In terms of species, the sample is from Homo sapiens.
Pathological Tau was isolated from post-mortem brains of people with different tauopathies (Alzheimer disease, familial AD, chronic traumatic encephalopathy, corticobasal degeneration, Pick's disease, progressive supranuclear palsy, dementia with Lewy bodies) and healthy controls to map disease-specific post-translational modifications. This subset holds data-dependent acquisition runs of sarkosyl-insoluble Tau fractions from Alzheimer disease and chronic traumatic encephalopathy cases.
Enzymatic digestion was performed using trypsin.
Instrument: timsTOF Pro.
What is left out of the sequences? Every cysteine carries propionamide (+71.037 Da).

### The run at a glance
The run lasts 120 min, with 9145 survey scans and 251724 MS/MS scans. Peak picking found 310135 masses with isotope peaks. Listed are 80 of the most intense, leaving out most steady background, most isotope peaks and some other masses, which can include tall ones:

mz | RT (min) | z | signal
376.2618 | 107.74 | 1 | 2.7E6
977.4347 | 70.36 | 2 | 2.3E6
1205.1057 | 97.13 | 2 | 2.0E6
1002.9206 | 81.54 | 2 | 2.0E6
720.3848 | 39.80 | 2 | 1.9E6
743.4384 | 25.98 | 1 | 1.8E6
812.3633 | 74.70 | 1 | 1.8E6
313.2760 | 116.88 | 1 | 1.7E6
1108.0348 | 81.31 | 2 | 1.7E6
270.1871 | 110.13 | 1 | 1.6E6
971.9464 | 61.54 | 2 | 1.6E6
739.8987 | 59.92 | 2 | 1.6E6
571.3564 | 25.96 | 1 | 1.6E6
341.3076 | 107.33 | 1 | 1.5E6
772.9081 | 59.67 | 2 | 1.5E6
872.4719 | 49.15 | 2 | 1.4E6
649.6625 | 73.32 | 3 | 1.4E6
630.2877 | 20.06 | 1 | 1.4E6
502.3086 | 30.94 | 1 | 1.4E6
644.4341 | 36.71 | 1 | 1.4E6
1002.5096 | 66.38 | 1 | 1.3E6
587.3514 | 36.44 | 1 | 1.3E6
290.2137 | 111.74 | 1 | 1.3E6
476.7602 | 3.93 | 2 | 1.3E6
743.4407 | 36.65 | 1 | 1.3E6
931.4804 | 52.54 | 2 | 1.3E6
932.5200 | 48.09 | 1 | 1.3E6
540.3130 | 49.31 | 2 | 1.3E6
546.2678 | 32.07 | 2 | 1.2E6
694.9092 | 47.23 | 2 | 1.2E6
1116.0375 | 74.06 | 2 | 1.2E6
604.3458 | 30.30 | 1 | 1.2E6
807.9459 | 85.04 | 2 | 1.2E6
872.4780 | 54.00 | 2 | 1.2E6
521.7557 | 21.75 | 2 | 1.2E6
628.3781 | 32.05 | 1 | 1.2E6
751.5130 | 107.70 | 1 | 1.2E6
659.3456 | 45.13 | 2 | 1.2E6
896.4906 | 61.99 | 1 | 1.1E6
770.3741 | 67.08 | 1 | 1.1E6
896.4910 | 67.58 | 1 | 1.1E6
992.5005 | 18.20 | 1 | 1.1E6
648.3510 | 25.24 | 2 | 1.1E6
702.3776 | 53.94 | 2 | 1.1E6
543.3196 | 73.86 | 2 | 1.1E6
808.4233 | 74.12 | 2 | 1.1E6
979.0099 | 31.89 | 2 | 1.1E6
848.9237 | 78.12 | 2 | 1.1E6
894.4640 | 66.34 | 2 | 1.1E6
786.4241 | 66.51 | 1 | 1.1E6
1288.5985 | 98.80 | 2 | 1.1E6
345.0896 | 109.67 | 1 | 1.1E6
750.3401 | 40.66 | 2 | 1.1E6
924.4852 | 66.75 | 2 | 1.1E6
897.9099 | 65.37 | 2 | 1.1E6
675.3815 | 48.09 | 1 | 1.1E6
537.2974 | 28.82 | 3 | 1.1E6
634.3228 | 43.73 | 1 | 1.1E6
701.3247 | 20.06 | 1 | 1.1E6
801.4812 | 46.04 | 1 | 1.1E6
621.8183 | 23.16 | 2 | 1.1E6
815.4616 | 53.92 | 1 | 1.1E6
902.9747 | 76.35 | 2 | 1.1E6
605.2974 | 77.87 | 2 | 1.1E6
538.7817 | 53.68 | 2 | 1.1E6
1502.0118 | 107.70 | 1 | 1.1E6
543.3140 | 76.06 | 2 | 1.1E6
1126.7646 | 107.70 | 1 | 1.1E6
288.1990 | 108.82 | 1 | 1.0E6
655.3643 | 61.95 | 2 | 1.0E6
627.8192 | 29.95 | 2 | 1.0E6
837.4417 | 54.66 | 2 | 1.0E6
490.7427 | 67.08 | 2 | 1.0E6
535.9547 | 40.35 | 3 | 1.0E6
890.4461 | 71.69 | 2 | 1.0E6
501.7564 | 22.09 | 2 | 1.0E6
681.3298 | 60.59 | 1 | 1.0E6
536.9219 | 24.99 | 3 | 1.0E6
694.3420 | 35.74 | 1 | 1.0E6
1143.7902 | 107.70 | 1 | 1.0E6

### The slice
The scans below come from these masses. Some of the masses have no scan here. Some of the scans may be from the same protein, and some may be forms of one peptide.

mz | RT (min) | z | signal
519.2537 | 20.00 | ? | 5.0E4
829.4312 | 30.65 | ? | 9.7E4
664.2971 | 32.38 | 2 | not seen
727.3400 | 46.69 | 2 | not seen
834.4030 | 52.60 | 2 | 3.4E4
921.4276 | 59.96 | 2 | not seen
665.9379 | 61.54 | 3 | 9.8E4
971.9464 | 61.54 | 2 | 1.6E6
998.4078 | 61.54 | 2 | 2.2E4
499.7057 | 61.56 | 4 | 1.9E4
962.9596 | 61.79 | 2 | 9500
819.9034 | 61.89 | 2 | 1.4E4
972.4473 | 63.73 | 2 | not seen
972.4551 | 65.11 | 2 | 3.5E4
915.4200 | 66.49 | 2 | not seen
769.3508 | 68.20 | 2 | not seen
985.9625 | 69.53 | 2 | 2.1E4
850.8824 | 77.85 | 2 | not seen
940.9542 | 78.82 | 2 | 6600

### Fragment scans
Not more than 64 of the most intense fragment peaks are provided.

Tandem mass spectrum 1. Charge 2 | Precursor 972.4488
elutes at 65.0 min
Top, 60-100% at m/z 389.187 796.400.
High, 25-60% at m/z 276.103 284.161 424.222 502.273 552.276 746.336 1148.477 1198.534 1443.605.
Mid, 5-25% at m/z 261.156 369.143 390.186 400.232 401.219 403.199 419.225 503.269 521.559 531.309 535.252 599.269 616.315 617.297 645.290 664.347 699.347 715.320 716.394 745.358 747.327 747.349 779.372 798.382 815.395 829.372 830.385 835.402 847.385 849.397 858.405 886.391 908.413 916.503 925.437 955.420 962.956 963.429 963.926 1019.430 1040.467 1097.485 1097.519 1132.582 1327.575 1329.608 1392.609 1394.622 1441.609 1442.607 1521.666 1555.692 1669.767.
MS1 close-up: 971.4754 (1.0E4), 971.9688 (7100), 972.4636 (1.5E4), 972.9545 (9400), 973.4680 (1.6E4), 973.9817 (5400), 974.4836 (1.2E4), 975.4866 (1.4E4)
Peptide call: TCLLN[Deamidated]ETGDEPFQYKN
Confidence in the match: very strong, 99%
Assignments: 796.400: y6, 389.187: b3, 424.222: y3, 502.273: b4, 552.276: y4, 1198.534: y10, 276.103: b2, 1148.477: b10, 746.336: b6, 1443.605: y12 M+1, 617.297: b5, 1442.607: y12, 1097.485: y9, 1555.692: y13, 925.437: y7, 1327.575: y11, 963.926: precursor-NH3^2+, 847.385: b7, 664.347: int(PFQYK), 261.156: y2, 779.372: y6-NH3, 1019.430: b9, 1040.467: y8, 886.391: b8-H2O, 963.429: precursor-H2O^2+, 401.219: int(CLL), 699.347: y5, 1392.609: b12, 829.372: b7-H2O, 908.413: y7-NH3, 535.252: y4-NH3

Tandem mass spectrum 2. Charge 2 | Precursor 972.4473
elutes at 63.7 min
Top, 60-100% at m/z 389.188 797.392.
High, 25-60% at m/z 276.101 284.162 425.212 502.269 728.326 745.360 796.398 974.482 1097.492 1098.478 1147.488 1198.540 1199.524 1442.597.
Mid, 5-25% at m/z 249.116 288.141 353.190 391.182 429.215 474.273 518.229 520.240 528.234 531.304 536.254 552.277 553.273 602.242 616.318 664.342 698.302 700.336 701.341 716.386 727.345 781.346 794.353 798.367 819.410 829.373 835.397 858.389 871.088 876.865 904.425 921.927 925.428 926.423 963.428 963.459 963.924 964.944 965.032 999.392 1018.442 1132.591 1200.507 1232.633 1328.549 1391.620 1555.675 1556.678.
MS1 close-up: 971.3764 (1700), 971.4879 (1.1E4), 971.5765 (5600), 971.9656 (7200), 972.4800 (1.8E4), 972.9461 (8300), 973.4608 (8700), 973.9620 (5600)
Same precursor as scan 1. A modification may sit on another residue here, which would move the fragments between the two sites. Recurring here: scan 1's b2, b3, b4, y12 and y13.
Peptide call: TCLLNETGDEPFQYKN[Deamidated]
Confidence in the match: very strong, 99%
Assignments: 797.392: y6, 389.188: b3, 502.269: b4, 1147.488: b10, 745.360: b6, 276.101: b2, 1199.524: y10, 1442.597: y12, 1098.478: y9, 728.326: b6-NH3, 963.924: precursor-NH3^2+, 727.345: b6-H2O, 926.423: y7, 664.342: int(PFQYK), 616.318: b5, 963.428: precursor-H2O^2+, 1556.678: y13 M+1, 474.273: a4, 288.141: int(CL), 1391.620: b12, 1018.442: b9, 536.254: int(PFQY), 829.373: b7-NH3, 700.336: y5, 1328.549: y11, 921.927: y15^2+, 1555.675: y13

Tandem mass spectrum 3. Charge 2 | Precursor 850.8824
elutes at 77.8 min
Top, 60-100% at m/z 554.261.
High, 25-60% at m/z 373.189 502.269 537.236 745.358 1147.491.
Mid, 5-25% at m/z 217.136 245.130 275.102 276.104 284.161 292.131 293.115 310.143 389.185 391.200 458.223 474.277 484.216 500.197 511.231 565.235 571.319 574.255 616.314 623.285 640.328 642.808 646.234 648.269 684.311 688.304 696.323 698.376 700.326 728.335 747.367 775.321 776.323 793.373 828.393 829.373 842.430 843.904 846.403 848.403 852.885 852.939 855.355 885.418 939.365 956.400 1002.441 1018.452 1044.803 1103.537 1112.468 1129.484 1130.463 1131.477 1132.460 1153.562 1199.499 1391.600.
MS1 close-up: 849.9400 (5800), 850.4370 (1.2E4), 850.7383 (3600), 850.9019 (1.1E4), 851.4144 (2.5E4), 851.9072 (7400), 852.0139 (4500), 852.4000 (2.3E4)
Compared with scan 2, this peptide measures about 243.13 Da lighter. Recurring here: scan 2's b2, b3, b4, b5, b6, b9, b10 and b12. Shifted by that mass: that scan's y6 to 554.261 (y4 here), y9 to 855.355 (y7 here), y10 to 956.400 (y8 here).
Peptide call: TCLLNETGDEPFQY
Confidence in the match: very strong, 99%
Assignments: 554.261: y4, 1147.491: b10, 373.189: int(PFQ), 745.358: b6, 537.236: y4-NH3, 502.269: b4, 293.115: y2-NH3, 389.185: b3, 1018.452: b9, 310.143: y2, 956.400: y8, 292.131: y2-H2O, 846.403: b7, 1130.463: b10-NH3, 728.335: b6-NH3, 217.136: int(PF-CO), 616.314: b5, 855.355: y7, 1129.484: b10-H2O, 458.223: int(LNET), 828.393: b7-H2O, 1391.600: b12, 276.104: b2, 474.277: a4, 829.373: b7-NH3, 885.418: b8-H2O, 1199.499: y10, 245.130: int(PF), 939.365: y8-NH3

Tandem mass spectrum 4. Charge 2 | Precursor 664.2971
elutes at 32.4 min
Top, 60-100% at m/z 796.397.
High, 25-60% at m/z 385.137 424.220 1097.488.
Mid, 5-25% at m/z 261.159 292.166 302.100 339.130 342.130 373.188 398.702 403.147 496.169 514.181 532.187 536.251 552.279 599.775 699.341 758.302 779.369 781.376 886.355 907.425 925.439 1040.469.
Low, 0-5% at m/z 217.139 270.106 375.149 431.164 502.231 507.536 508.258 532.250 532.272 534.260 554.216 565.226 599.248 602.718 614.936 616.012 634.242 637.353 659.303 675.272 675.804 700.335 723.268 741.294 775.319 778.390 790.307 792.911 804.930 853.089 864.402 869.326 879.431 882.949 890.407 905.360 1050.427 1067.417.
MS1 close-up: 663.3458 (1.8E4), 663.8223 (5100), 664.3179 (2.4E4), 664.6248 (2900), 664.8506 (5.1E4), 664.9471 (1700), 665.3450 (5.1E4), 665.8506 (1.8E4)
Relative to scan 1, the neutral mass is about 616.30 Da lighter. The peaks in common include scan 1's y2, y3, y4, y5, y6, y7, y8 and y9.
Peptide call: ETGDEPFQYKN
Confidence in the match: very strong, 99%
Assignments: 796.397: y6, 424.220: y3, 1097.488: y9, 385.137: b4-H2O, 552.279: y4, 514.181: b5-H2O, 373.188: int(PFQ), 907.425: y7-H2O, 403.147: b4, 699.341: y5, 758.302: b7-H2O, 261.159: y2, 779.369: y6-NH3, 599.775: y10^2+, 925.439: y7, 292.166: int(YK), 886.355: b8-H2O, 536.251: int(PFQY), 398.702: y6^2+, 302.100: int(GDE), 1040.469: y8, 342.130: int(DEP), 532.187: b5, 270.106: b3-H2O, 375.149: a4, 502.231: int(EPFQ), 1067.417: b9

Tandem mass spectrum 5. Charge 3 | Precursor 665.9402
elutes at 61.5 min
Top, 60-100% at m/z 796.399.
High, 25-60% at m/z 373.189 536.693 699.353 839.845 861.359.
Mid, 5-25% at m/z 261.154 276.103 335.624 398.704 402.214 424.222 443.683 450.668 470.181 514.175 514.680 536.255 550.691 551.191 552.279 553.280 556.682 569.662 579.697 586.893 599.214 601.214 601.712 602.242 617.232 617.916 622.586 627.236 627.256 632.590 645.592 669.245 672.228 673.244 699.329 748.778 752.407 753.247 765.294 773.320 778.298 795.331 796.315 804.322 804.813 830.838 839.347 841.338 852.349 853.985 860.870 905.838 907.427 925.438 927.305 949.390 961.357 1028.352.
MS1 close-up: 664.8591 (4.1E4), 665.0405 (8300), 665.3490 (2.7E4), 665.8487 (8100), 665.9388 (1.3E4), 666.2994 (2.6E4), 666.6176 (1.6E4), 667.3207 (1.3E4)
Relative to scan 1, this peptide measures about 51.92 Da heavier. Recurring here: scan 1's b2, y2, y3, y4, y5, y6 and y7.
Peptide call: TCLLNETGDEPFQYKN + an iron(III) ion in place of three protons (+52.911 Da) (site open)
Confidence in the match: strong, 90%
Assignments: 796.399: y6, 699.353: y5, 373.189: int(PFQ), 398.704: y6^2+, 424.222: y3, 552.279: y4, 852.349: y14-NH3^2+, 536.255: int(PFQY), 276.103: b2, 804.322: y13^2+, 925.438: y7, 261.154: y2, 860.870: y14^2+, 907.427: y7-H2O

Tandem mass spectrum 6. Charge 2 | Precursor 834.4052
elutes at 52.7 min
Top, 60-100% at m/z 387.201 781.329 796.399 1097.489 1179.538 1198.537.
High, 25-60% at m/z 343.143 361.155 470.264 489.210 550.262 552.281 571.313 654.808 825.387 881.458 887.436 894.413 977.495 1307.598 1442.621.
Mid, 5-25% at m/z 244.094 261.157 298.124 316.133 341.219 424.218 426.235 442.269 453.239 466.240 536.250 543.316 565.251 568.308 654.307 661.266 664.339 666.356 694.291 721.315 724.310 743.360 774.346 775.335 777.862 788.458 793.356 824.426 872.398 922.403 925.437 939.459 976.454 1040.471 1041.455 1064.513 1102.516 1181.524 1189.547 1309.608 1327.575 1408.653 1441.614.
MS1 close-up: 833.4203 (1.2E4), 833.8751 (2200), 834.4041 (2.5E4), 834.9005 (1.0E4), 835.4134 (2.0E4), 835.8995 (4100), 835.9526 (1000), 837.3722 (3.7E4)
Compared with scan 4, the neutral mass is about 340.22 Da heavier. Recurring here: that scan's y2, y3, y4, y6, y7, y8 and y9. Moved by the same mass: scan 4's b4 to 743.360 (b7 here), b5 to 872.398 (b8 here).
Peptide call: LLNETGDEPFQYKN
Confidence in the match: very strong, 99%
Assignments: 796.399: y6, 1097.489: y9, 1198.537: y10, 825.387: precursor-H2O^2+, 470.264: b4, 552.281: y4, 571.313: b5, 1442.621: y12 M+1, 424.218: y3, 1327.575: y11, 1040.471: y8, 925.437: y7, 872.398: b8, 1441.614: y12, 453.239: b4-NH3, 536.250: int(PFQY), 721.315: y12^2+, 261.157: y2, 341.219: b3, 442.269: a4, 777.862: y13^2+, 1181.524: y10-NH3, 743.360: b7, 543.316: a5

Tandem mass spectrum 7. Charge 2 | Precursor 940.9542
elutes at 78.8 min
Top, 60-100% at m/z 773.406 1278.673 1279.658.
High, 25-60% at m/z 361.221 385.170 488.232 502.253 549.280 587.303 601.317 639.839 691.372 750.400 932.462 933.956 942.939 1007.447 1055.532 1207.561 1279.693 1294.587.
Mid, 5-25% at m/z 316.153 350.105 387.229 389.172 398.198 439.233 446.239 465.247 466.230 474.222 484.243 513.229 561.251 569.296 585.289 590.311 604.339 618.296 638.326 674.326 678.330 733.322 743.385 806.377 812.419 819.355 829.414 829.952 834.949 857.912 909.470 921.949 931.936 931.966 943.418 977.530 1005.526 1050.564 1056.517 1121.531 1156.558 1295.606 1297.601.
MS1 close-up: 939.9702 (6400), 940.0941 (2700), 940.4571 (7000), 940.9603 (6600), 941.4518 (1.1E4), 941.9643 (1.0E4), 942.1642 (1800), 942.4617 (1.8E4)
Peptide call: ASLSDLSSLDDVEGMSVR
Confidence in the match: strong, 90%
Assignments: 1007.447: y9, 1294.587: y12, 1207.561: y11, 549.280: y5, 361.221: y3, 587.303: b6, 931.936: precursor-H2O^2+, 678.330: y6, 674.326: b7, 569.296: b6-H2O, 474.222: b5

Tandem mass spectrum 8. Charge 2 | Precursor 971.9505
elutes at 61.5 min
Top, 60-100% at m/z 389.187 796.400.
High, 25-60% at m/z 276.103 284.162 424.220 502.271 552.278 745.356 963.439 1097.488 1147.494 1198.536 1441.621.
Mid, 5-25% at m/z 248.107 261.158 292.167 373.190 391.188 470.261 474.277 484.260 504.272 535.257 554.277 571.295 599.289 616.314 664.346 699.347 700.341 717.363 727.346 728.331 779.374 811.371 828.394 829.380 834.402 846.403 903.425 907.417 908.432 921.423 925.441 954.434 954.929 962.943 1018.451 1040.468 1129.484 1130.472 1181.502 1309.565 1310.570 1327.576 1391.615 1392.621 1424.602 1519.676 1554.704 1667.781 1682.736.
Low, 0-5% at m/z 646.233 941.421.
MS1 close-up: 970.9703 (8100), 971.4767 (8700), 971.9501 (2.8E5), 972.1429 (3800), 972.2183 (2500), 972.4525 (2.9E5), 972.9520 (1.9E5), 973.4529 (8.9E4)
Compared with scan 2, the neutral mass is about 0.99 Da lighter. The peaks in common include scan 2's b2, b3, b4, b5, b6, b9, b10 and b12. Moved by the same mass: that scan's y5 to 699.347, y6 to 796.400, y7 to 925.441, y9 to 1097.488, y10 to 1198.536.
Peptide call: TCLLNETGDEPFQYKN
Confidence in the match: very strong, 99%
Assignments: 796.400: y6, 389.187: b3, 424.220: y3, 1198.536: y10, 1097.488: y9, 502.271: b4, 745.356: b6, 1441.621: y12, 552.278: y4, 276.103: b2, 963.439: precursor-NH3^2+, 1147.494: b10, 616.314: b5, 728.331: b6-NH3, 925.441: y7, 1327.576: y11, 261.158: y2, 846.403: b7, 1554.704: y13, 599.289: b5-NH3, 829.380: b7-NH3, 962.943: precursor-H2O^2+, 1040.468: y8, 1130.472: b10-NH3, 664.346: int(PFQYK), 1018.451: b9, 292.167: int(YK), 248.107: a2, 699.347: y5, 828.394: b7-H2O, 535.257: y4-NH3, 474.277: a4, 373.190: int(PFQ), 1129.484: b10-H2O, 727.346: b6-H2O, 1519.676: b13, 1667.781: y14, 1424.602: y12-NH3, 1181.502: y10-NH3, 834.402: y14^2+, 779.374: y6-NH3, 1310.570: y11-H2O M+1, 1309.565: y11-H2O, 484.260: b4-H2O, 470.261: int(LLNE), 1682.736: b14, 1392.621: b12 M+1, 717.363: a6, 903.425: b8, 921.423: y15^2+, 1391.615: b12

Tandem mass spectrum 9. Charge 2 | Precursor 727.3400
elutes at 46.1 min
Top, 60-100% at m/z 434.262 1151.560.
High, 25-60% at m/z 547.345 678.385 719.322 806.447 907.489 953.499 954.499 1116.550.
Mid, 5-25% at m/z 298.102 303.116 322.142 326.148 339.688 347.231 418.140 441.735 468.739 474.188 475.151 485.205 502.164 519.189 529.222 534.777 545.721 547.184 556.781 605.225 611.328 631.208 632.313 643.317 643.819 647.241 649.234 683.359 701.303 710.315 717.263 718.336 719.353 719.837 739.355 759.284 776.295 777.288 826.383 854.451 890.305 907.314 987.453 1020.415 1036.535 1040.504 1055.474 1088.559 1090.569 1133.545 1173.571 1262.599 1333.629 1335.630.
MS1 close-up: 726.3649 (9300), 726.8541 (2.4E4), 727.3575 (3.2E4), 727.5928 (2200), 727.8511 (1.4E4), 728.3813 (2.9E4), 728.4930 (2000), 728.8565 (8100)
Peptide call: CQDETQMISSLK
Confidence in the match: very strong, 99%
Assignments: 1151.560: y10, 434.262: y4, 678.385: y6, 907.489: y8, 806.447: y7, 547.345: y5, 547.184: b4, 1036.535: y9, 347.231: y3, 418.140: b3, 1262.599: y11-NH3, 631.208: b5-NH3, 1133.545: y10-H2O, 776.295: b6, 1020.415: b8, 519.189: a4, 303.116: b2, 890.305: b7-NH3, 718.336: precursor-H2O^2+, 907.314: b7

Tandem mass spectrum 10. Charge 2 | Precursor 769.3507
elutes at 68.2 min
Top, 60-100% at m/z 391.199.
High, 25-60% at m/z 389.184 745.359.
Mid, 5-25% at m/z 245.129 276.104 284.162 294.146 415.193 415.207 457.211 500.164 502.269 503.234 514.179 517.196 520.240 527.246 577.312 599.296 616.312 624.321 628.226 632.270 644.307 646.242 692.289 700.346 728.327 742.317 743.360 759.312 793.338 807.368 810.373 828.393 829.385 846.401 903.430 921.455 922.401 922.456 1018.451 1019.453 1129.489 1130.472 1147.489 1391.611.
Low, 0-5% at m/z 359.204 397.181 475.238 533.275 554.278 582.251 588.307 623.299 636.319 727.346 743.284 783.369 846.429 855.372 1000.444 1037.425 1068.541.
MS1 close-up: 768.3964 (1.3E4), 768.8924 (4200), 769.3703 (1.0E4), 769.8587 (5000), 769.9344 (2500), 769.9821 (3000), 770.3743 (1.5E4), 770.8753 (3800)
Compared with scan 3, the neutral mass is about 163.06 Da lighter. Shared peaks include scan 3's b3, b4, b5, b6, b7, b9, b10 and b12. Moved by the same mass: that scan's y4 to 391.199 (y3 here), y7 to 692.289 (y6 here), y8 to 793.338 (y7 here).
Peptide call: TCLLNETGDEPFQ
Confidence in the match: very strong, 99%
Assignments: 391.199: y3, 745.359: b6, 389.184: b3, 1147.489: b10, 1130.472: b10-NH3, 294.146: y2, 793.338: y7, 829.385: b7-NH3, 502.269: b4, 245.129: int(PF), 616.312: b5, 846.401: b7, 1129.489: b10-H2O, 828.393: b7-H2O, 1018.451: b9, 276.104: b2, 728.327: b6-NH3, 903.430: b8, 1391.611: b12, 520.240: y4, 599.296: b5-NH3, 692.289: y6, 727.346: b6-H2O, 1000.444: b9-H2O

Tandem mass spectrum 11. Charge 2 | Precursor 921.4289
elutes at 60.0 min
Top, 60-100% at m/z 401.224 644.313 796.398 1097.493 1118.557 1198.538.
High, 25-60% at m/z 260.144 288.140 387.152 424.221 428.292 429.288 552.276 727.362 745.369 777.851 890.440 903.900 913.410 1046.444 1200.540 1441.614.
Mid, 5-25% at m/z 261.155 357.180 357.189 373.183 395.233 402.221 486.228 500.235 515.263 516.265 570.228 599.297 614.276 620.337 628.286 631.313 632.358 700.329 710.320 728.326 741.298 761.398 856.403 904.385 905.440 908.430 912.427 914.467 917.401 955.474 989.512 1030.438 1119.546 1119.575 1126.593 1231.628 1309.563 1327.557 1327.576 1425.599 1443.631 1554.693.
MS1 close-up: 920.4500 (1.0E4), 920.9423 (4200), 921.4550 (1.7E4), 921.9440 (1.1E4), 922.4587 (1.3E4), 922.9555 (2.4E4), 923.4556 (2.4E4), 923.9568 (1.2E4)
Compared with scan 8, this peptide measures about 101.04 Da lighter. Shared peaks include that scan's y3, y4, y6, y9, y10, y11, y12 and y13. Shifted by that mass: scan 8's b3 to 288.140 (b2 here), b4 to 401.224 (b3 here), b5 to 515.263 (b4 here), b6 to 644.313 (b5 here), b7 to 745.369 (b6 here).
Peptide call: CLLNETGDEPFQYKN
Confidence in the match: very strong, 99%
Assignments: 796.398: y6, 1198.538: y10, 1097.493: y9, 401.224: b3, 644.313: b5, 424.221: y3, 260.144: a2, 288.140: b2, 1441.614: y12, 552.276: y4, 777.851: y13^2+, 1046.444: b9, 745.369: b6, 908.430: y7-NH3, 917.401: b8, 261.155: y2, 1327.576: y11, 912.427: precursor-H2O^2+, 515.263: b4, 728.326: b6-NH3, 1554.693: y13, 373.183: int(PFQ), 1309.563: y11-H2O

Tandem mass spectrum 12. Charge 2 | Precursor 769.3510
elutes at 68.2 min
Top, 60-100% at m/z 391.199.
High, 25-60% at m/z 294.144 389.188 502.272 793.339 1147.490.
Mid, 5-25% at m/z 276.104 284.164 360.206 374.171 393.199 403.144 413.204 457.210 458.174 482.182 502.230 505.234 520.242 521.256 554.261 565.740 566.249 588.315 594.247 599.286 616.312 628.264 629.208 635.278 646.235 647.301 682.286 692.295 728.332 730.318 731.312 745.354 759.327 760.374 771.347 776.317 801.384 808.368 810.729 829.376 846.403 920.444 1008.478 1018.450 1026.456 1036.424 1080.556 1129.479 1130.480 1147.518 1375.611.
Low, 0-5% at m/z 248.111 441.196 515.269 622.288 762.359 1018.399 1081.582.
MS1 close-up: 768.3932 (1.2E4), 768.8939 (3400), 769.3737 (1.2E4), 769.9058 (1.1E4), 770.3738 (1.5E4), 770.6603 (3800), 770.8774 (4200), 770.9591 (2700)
The same precursor as scan 10 and at about the same time. The peaks in common include that scan's b7, b9, b10, y2, y3, y4, y6 and y7.
Peptide call: TCLLNETGDEPFQ
Confidence in the match: very strong, 99%
Assignments: 391.199: y3, 294.144: y2, 1147.490: b10, 793.339: y7, 502.272: b4, 389.188: b3, 616.312: b5, 745.354: b6, 1018.450: b9, 692.295: y6, 520.242: y4, 276.104: b2, 1130.480: b10-NH3, 599.286: b5-NH3, 829.376: b7-NH3, 1129.479: b10-H2O, 374.171: y3-NH3, 846.403: b7, 502.230: y4-H2O, 728.332: b6-NH3, 588.315: a5, 1036.424: y9, 403.144: int(ETGD), 776.317: y7-NH3, 635.278: y5, 1018.399: y9-H2O, 515.269: int(CLLN), 248.111: a2

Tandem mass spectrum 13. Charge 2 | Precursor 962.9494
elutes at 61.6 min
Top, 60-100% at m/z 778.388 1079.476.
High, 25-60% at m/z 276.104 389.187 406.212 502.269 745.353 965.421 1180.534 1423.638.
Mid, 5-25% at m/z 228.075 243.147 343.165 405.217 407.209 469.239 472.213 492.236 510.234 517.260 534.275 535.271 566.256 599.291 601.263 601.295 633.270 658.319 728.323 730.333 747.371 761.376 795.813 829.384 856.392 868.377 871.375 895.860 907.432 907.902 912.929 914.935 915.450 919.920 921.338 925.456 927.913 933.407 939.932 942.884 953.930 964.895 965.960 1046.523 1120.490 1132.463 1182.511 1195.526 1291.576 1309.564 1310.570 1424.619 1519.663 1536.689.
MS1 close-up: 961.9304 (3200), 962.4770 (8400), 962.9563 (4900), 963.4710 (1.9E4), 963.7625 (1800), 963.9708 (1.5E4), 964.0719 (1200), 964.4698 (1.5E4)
Peptide call: unassigned

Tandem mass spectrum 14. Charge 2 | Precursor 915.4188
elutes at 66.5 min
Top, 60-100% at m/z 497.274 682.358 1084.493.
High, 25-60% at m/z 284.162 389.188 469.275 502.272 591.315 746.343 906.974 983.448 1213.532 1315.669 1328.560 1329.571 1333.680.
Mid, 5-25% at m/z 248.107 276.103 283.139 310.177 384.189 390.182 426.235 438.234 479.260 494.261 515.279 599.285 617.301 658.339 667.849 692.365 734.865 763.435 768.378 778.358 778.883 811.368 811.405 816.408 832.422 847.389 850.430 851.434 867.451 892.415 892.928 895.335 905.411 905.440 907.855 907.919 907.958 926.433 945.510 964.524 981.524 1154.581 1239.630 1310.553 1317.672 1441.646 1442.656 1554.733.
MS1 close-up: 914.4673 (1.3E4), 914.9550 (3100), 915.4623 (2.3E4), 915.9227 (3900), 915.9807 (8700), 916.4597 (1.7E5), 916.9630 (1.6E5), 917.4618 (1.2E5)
Relative to scan 2, this peptide measures about 114.06 Da lighter. Shared peaks include scan 2's b2, b3 and b4. Shifted by that mass: scan 2's y12 to 1328.560 (y11 here), y13 to 1441.646 (y12 here).
Peptide call: TCLLN[Deamidated]ETGDEPFQYK
Confidence in the match: very strong, 99%
Assignments: 682.358: y5, 1084.493: y9, 389.188: b3, 983.448: y8, 1329.571: y11 M+1, 1328.560: y11, 1213.532: y10, 502.272: b4, 746.343: b6, 617.301: b5, 1554.733: y13, 276.103: b2, 1442.656: y12 M+1, 847.389: b7, 310.177: y2, 248.107: a2, 438.234: y3, 1441.646: y12, 811.405: y6, 1310.553: y11-H2O, 599.285: b5-H2O, 926.433: y7

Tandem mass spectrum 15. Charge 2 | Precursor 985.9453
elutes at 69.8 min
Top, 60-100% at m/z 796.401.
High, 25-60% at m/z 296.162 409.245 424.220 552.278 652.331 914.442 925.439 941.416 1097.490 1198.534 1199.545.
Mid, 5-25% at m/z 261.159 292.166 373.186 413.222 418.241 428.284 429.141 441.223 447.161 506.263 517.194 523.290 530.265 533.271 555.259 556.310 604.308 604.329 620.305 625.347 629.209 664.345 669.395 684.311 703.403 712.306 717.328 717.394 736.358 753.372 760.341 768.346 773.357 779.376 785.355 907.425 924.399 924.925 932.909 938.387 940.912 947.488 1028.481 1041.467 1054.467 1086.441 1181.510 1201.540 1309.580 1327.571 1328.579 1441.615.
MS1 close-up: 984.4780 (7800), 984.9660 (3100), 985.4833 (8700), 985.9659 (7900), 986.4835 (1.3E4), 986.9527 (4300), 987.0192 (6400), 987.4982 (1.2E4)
Compared with scan 8, the neutral mass is about 27.99 Da heavier. Shared peaks include that scan's y3, y4, y6, y7, y9, y10, y11 and y12. Moved by the same mass: scan 8's b4 to 530.265, b6 to 773.357.
Peptide call: [Formyl]-TCLLNETGDEPFQYKN
Confidence in the match: moderate, 75%
Other candidates: T[Formyl]CLLNETGDEPFQYKN (very weak, 10%)
Same sequence; the site is what is uncertain.
Assignments (top candidate): 796.401: y6, 424.220: y3, 1097.490: y9, 1199.545: y10 M+1, 925.439: y7, 552.278: y4, 1198.534: y10, 1441.615: y12, 261.159: y2, 1328.579: y11 M+1, 1327.571: y11, 712.306: y12-H2O^2+, 907.425: y7-H2O, 373.186: int(PFQ), 530.265: b4, 773.357: b6, 664.345: int(PFQYK), 1181.510: y10-NH3, 779.376: y6-NH3, 1309.580: y11-H2O

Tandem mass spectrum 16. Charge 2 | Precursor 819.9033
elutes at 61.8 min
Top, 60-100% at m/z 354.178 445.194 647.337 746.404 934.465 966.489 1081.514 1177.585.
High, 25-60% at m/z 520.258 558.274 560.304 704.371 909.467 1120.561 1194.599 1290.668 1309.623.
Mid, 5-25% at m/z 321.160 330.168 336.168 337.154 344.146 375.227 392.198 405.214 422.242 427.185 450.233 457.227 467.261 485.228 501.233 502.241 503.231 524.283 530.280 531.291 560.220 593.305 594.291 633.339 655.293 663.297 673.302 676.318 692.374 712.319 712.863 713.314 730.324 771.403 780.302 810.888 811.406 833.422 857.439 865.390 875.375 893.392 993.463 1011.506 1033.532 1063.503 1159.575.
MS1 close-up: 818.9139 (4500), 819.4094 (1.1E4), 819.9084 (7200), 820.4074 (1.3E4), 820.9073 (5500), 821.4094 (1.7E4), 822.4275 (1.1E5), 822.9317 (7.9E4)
Peptide call: TDLDLDGYVSGQEVK
Confidence in the match: very strong, 99%
Assignments: 1177.585: y11-NH3, 1081.514: y10, 647.337: y6, 445.194: b4, 746.404: y7, 966.489: y9, 1194.599: y11, 1309.623: y12, 560.304: y5, 558.274: b5, 909.467: y8, 673.302: b6, 344.146: int(DLD), 330.168: b3, 530.280: a5, 893.392: b8, 427.185: b4-H2O, 655.293: b6-H2O, 730.324: b7, 375.227: y3, 457.227: int(DLDL), 865.390: a8, 712.319: b7-H2O, 810.888: precursor-H2O^2+, 1063.503: y10-H2O, 875.375: b8-H2O

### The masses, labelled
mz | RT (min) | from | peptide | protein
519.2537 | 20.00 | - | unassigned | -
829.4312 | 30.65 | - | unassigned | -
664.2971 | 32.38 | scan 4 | ETGDEPFQYKN | GLUL
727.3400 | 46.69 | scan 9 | CQDETQMISSLK | EPS15L1
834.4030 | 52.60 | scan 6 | LLNETGDEPFQYKN | GLUL
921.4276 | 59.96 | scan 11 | CLLNETGDEPFQYKN | GLUL
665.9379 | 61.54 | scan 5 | TCLLNETGDEPFQYKN and an iron(III) ion in place of three protons (+52.911 Da), position not fixed by the fragments | GLUL
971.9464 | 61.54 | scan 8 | TCLLNETGDEPFQYKN | GLUL
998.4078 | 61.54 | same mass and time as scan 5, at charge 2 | TCLLNETGDEPFQYKN and an iron(III) ion in place of three protons (+52.911 Da), position not fixed by the fragments | GLUL
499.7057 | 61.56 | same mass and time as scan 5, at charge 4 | TCLLNETGDEPFQYKN with an iron(III) ion in place of three protons (+52.911 Da); the site is not settled | GLUL
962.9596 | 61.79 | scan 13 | unassigned | -
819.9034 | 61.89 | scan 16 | TDLDLDGYVSGQEVK | EPS15L1
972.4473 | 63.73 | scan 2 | TCLLNETGDEPFQYKN[Deamidated] | GLUL
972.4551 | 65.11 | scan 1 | TCLLN[Deamidated]ETGDEPFQYKN | GLUL
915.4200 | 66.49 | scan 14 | TCLLN[Deamidated]ETGDEPFQYK | GLUL
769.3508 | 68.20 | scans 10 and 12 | TCLLNETGDEPFQ | GLUL
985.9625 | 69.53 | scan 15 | [Formyl]-TCLLNETGDEPFQYKN (site uncertain) | GLUL
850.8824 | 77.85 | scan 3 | TCLLNETGDEPFQY | GLUL
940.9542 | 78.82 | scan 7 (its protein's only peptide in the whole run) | ASLSDLSSLDDVEGMSVR | RNF34 (rests on one peptide)

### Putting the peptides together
- Scans 1, 2, 3, 4, 5, 6, 8, 10, 11, 12, 14 and 15: 7 peptides of Glutamine synthetase (GLUL, P15104). These scans cover residues 358-373 of its 373 residues.
- Scans 9 and 16: 2 peptides of Epidermal growth factor receptor substrate 15-like 1 (EPS15L1, Q9UBC2). These scans cover residues 286-300 and 470-481 of its 864 residues.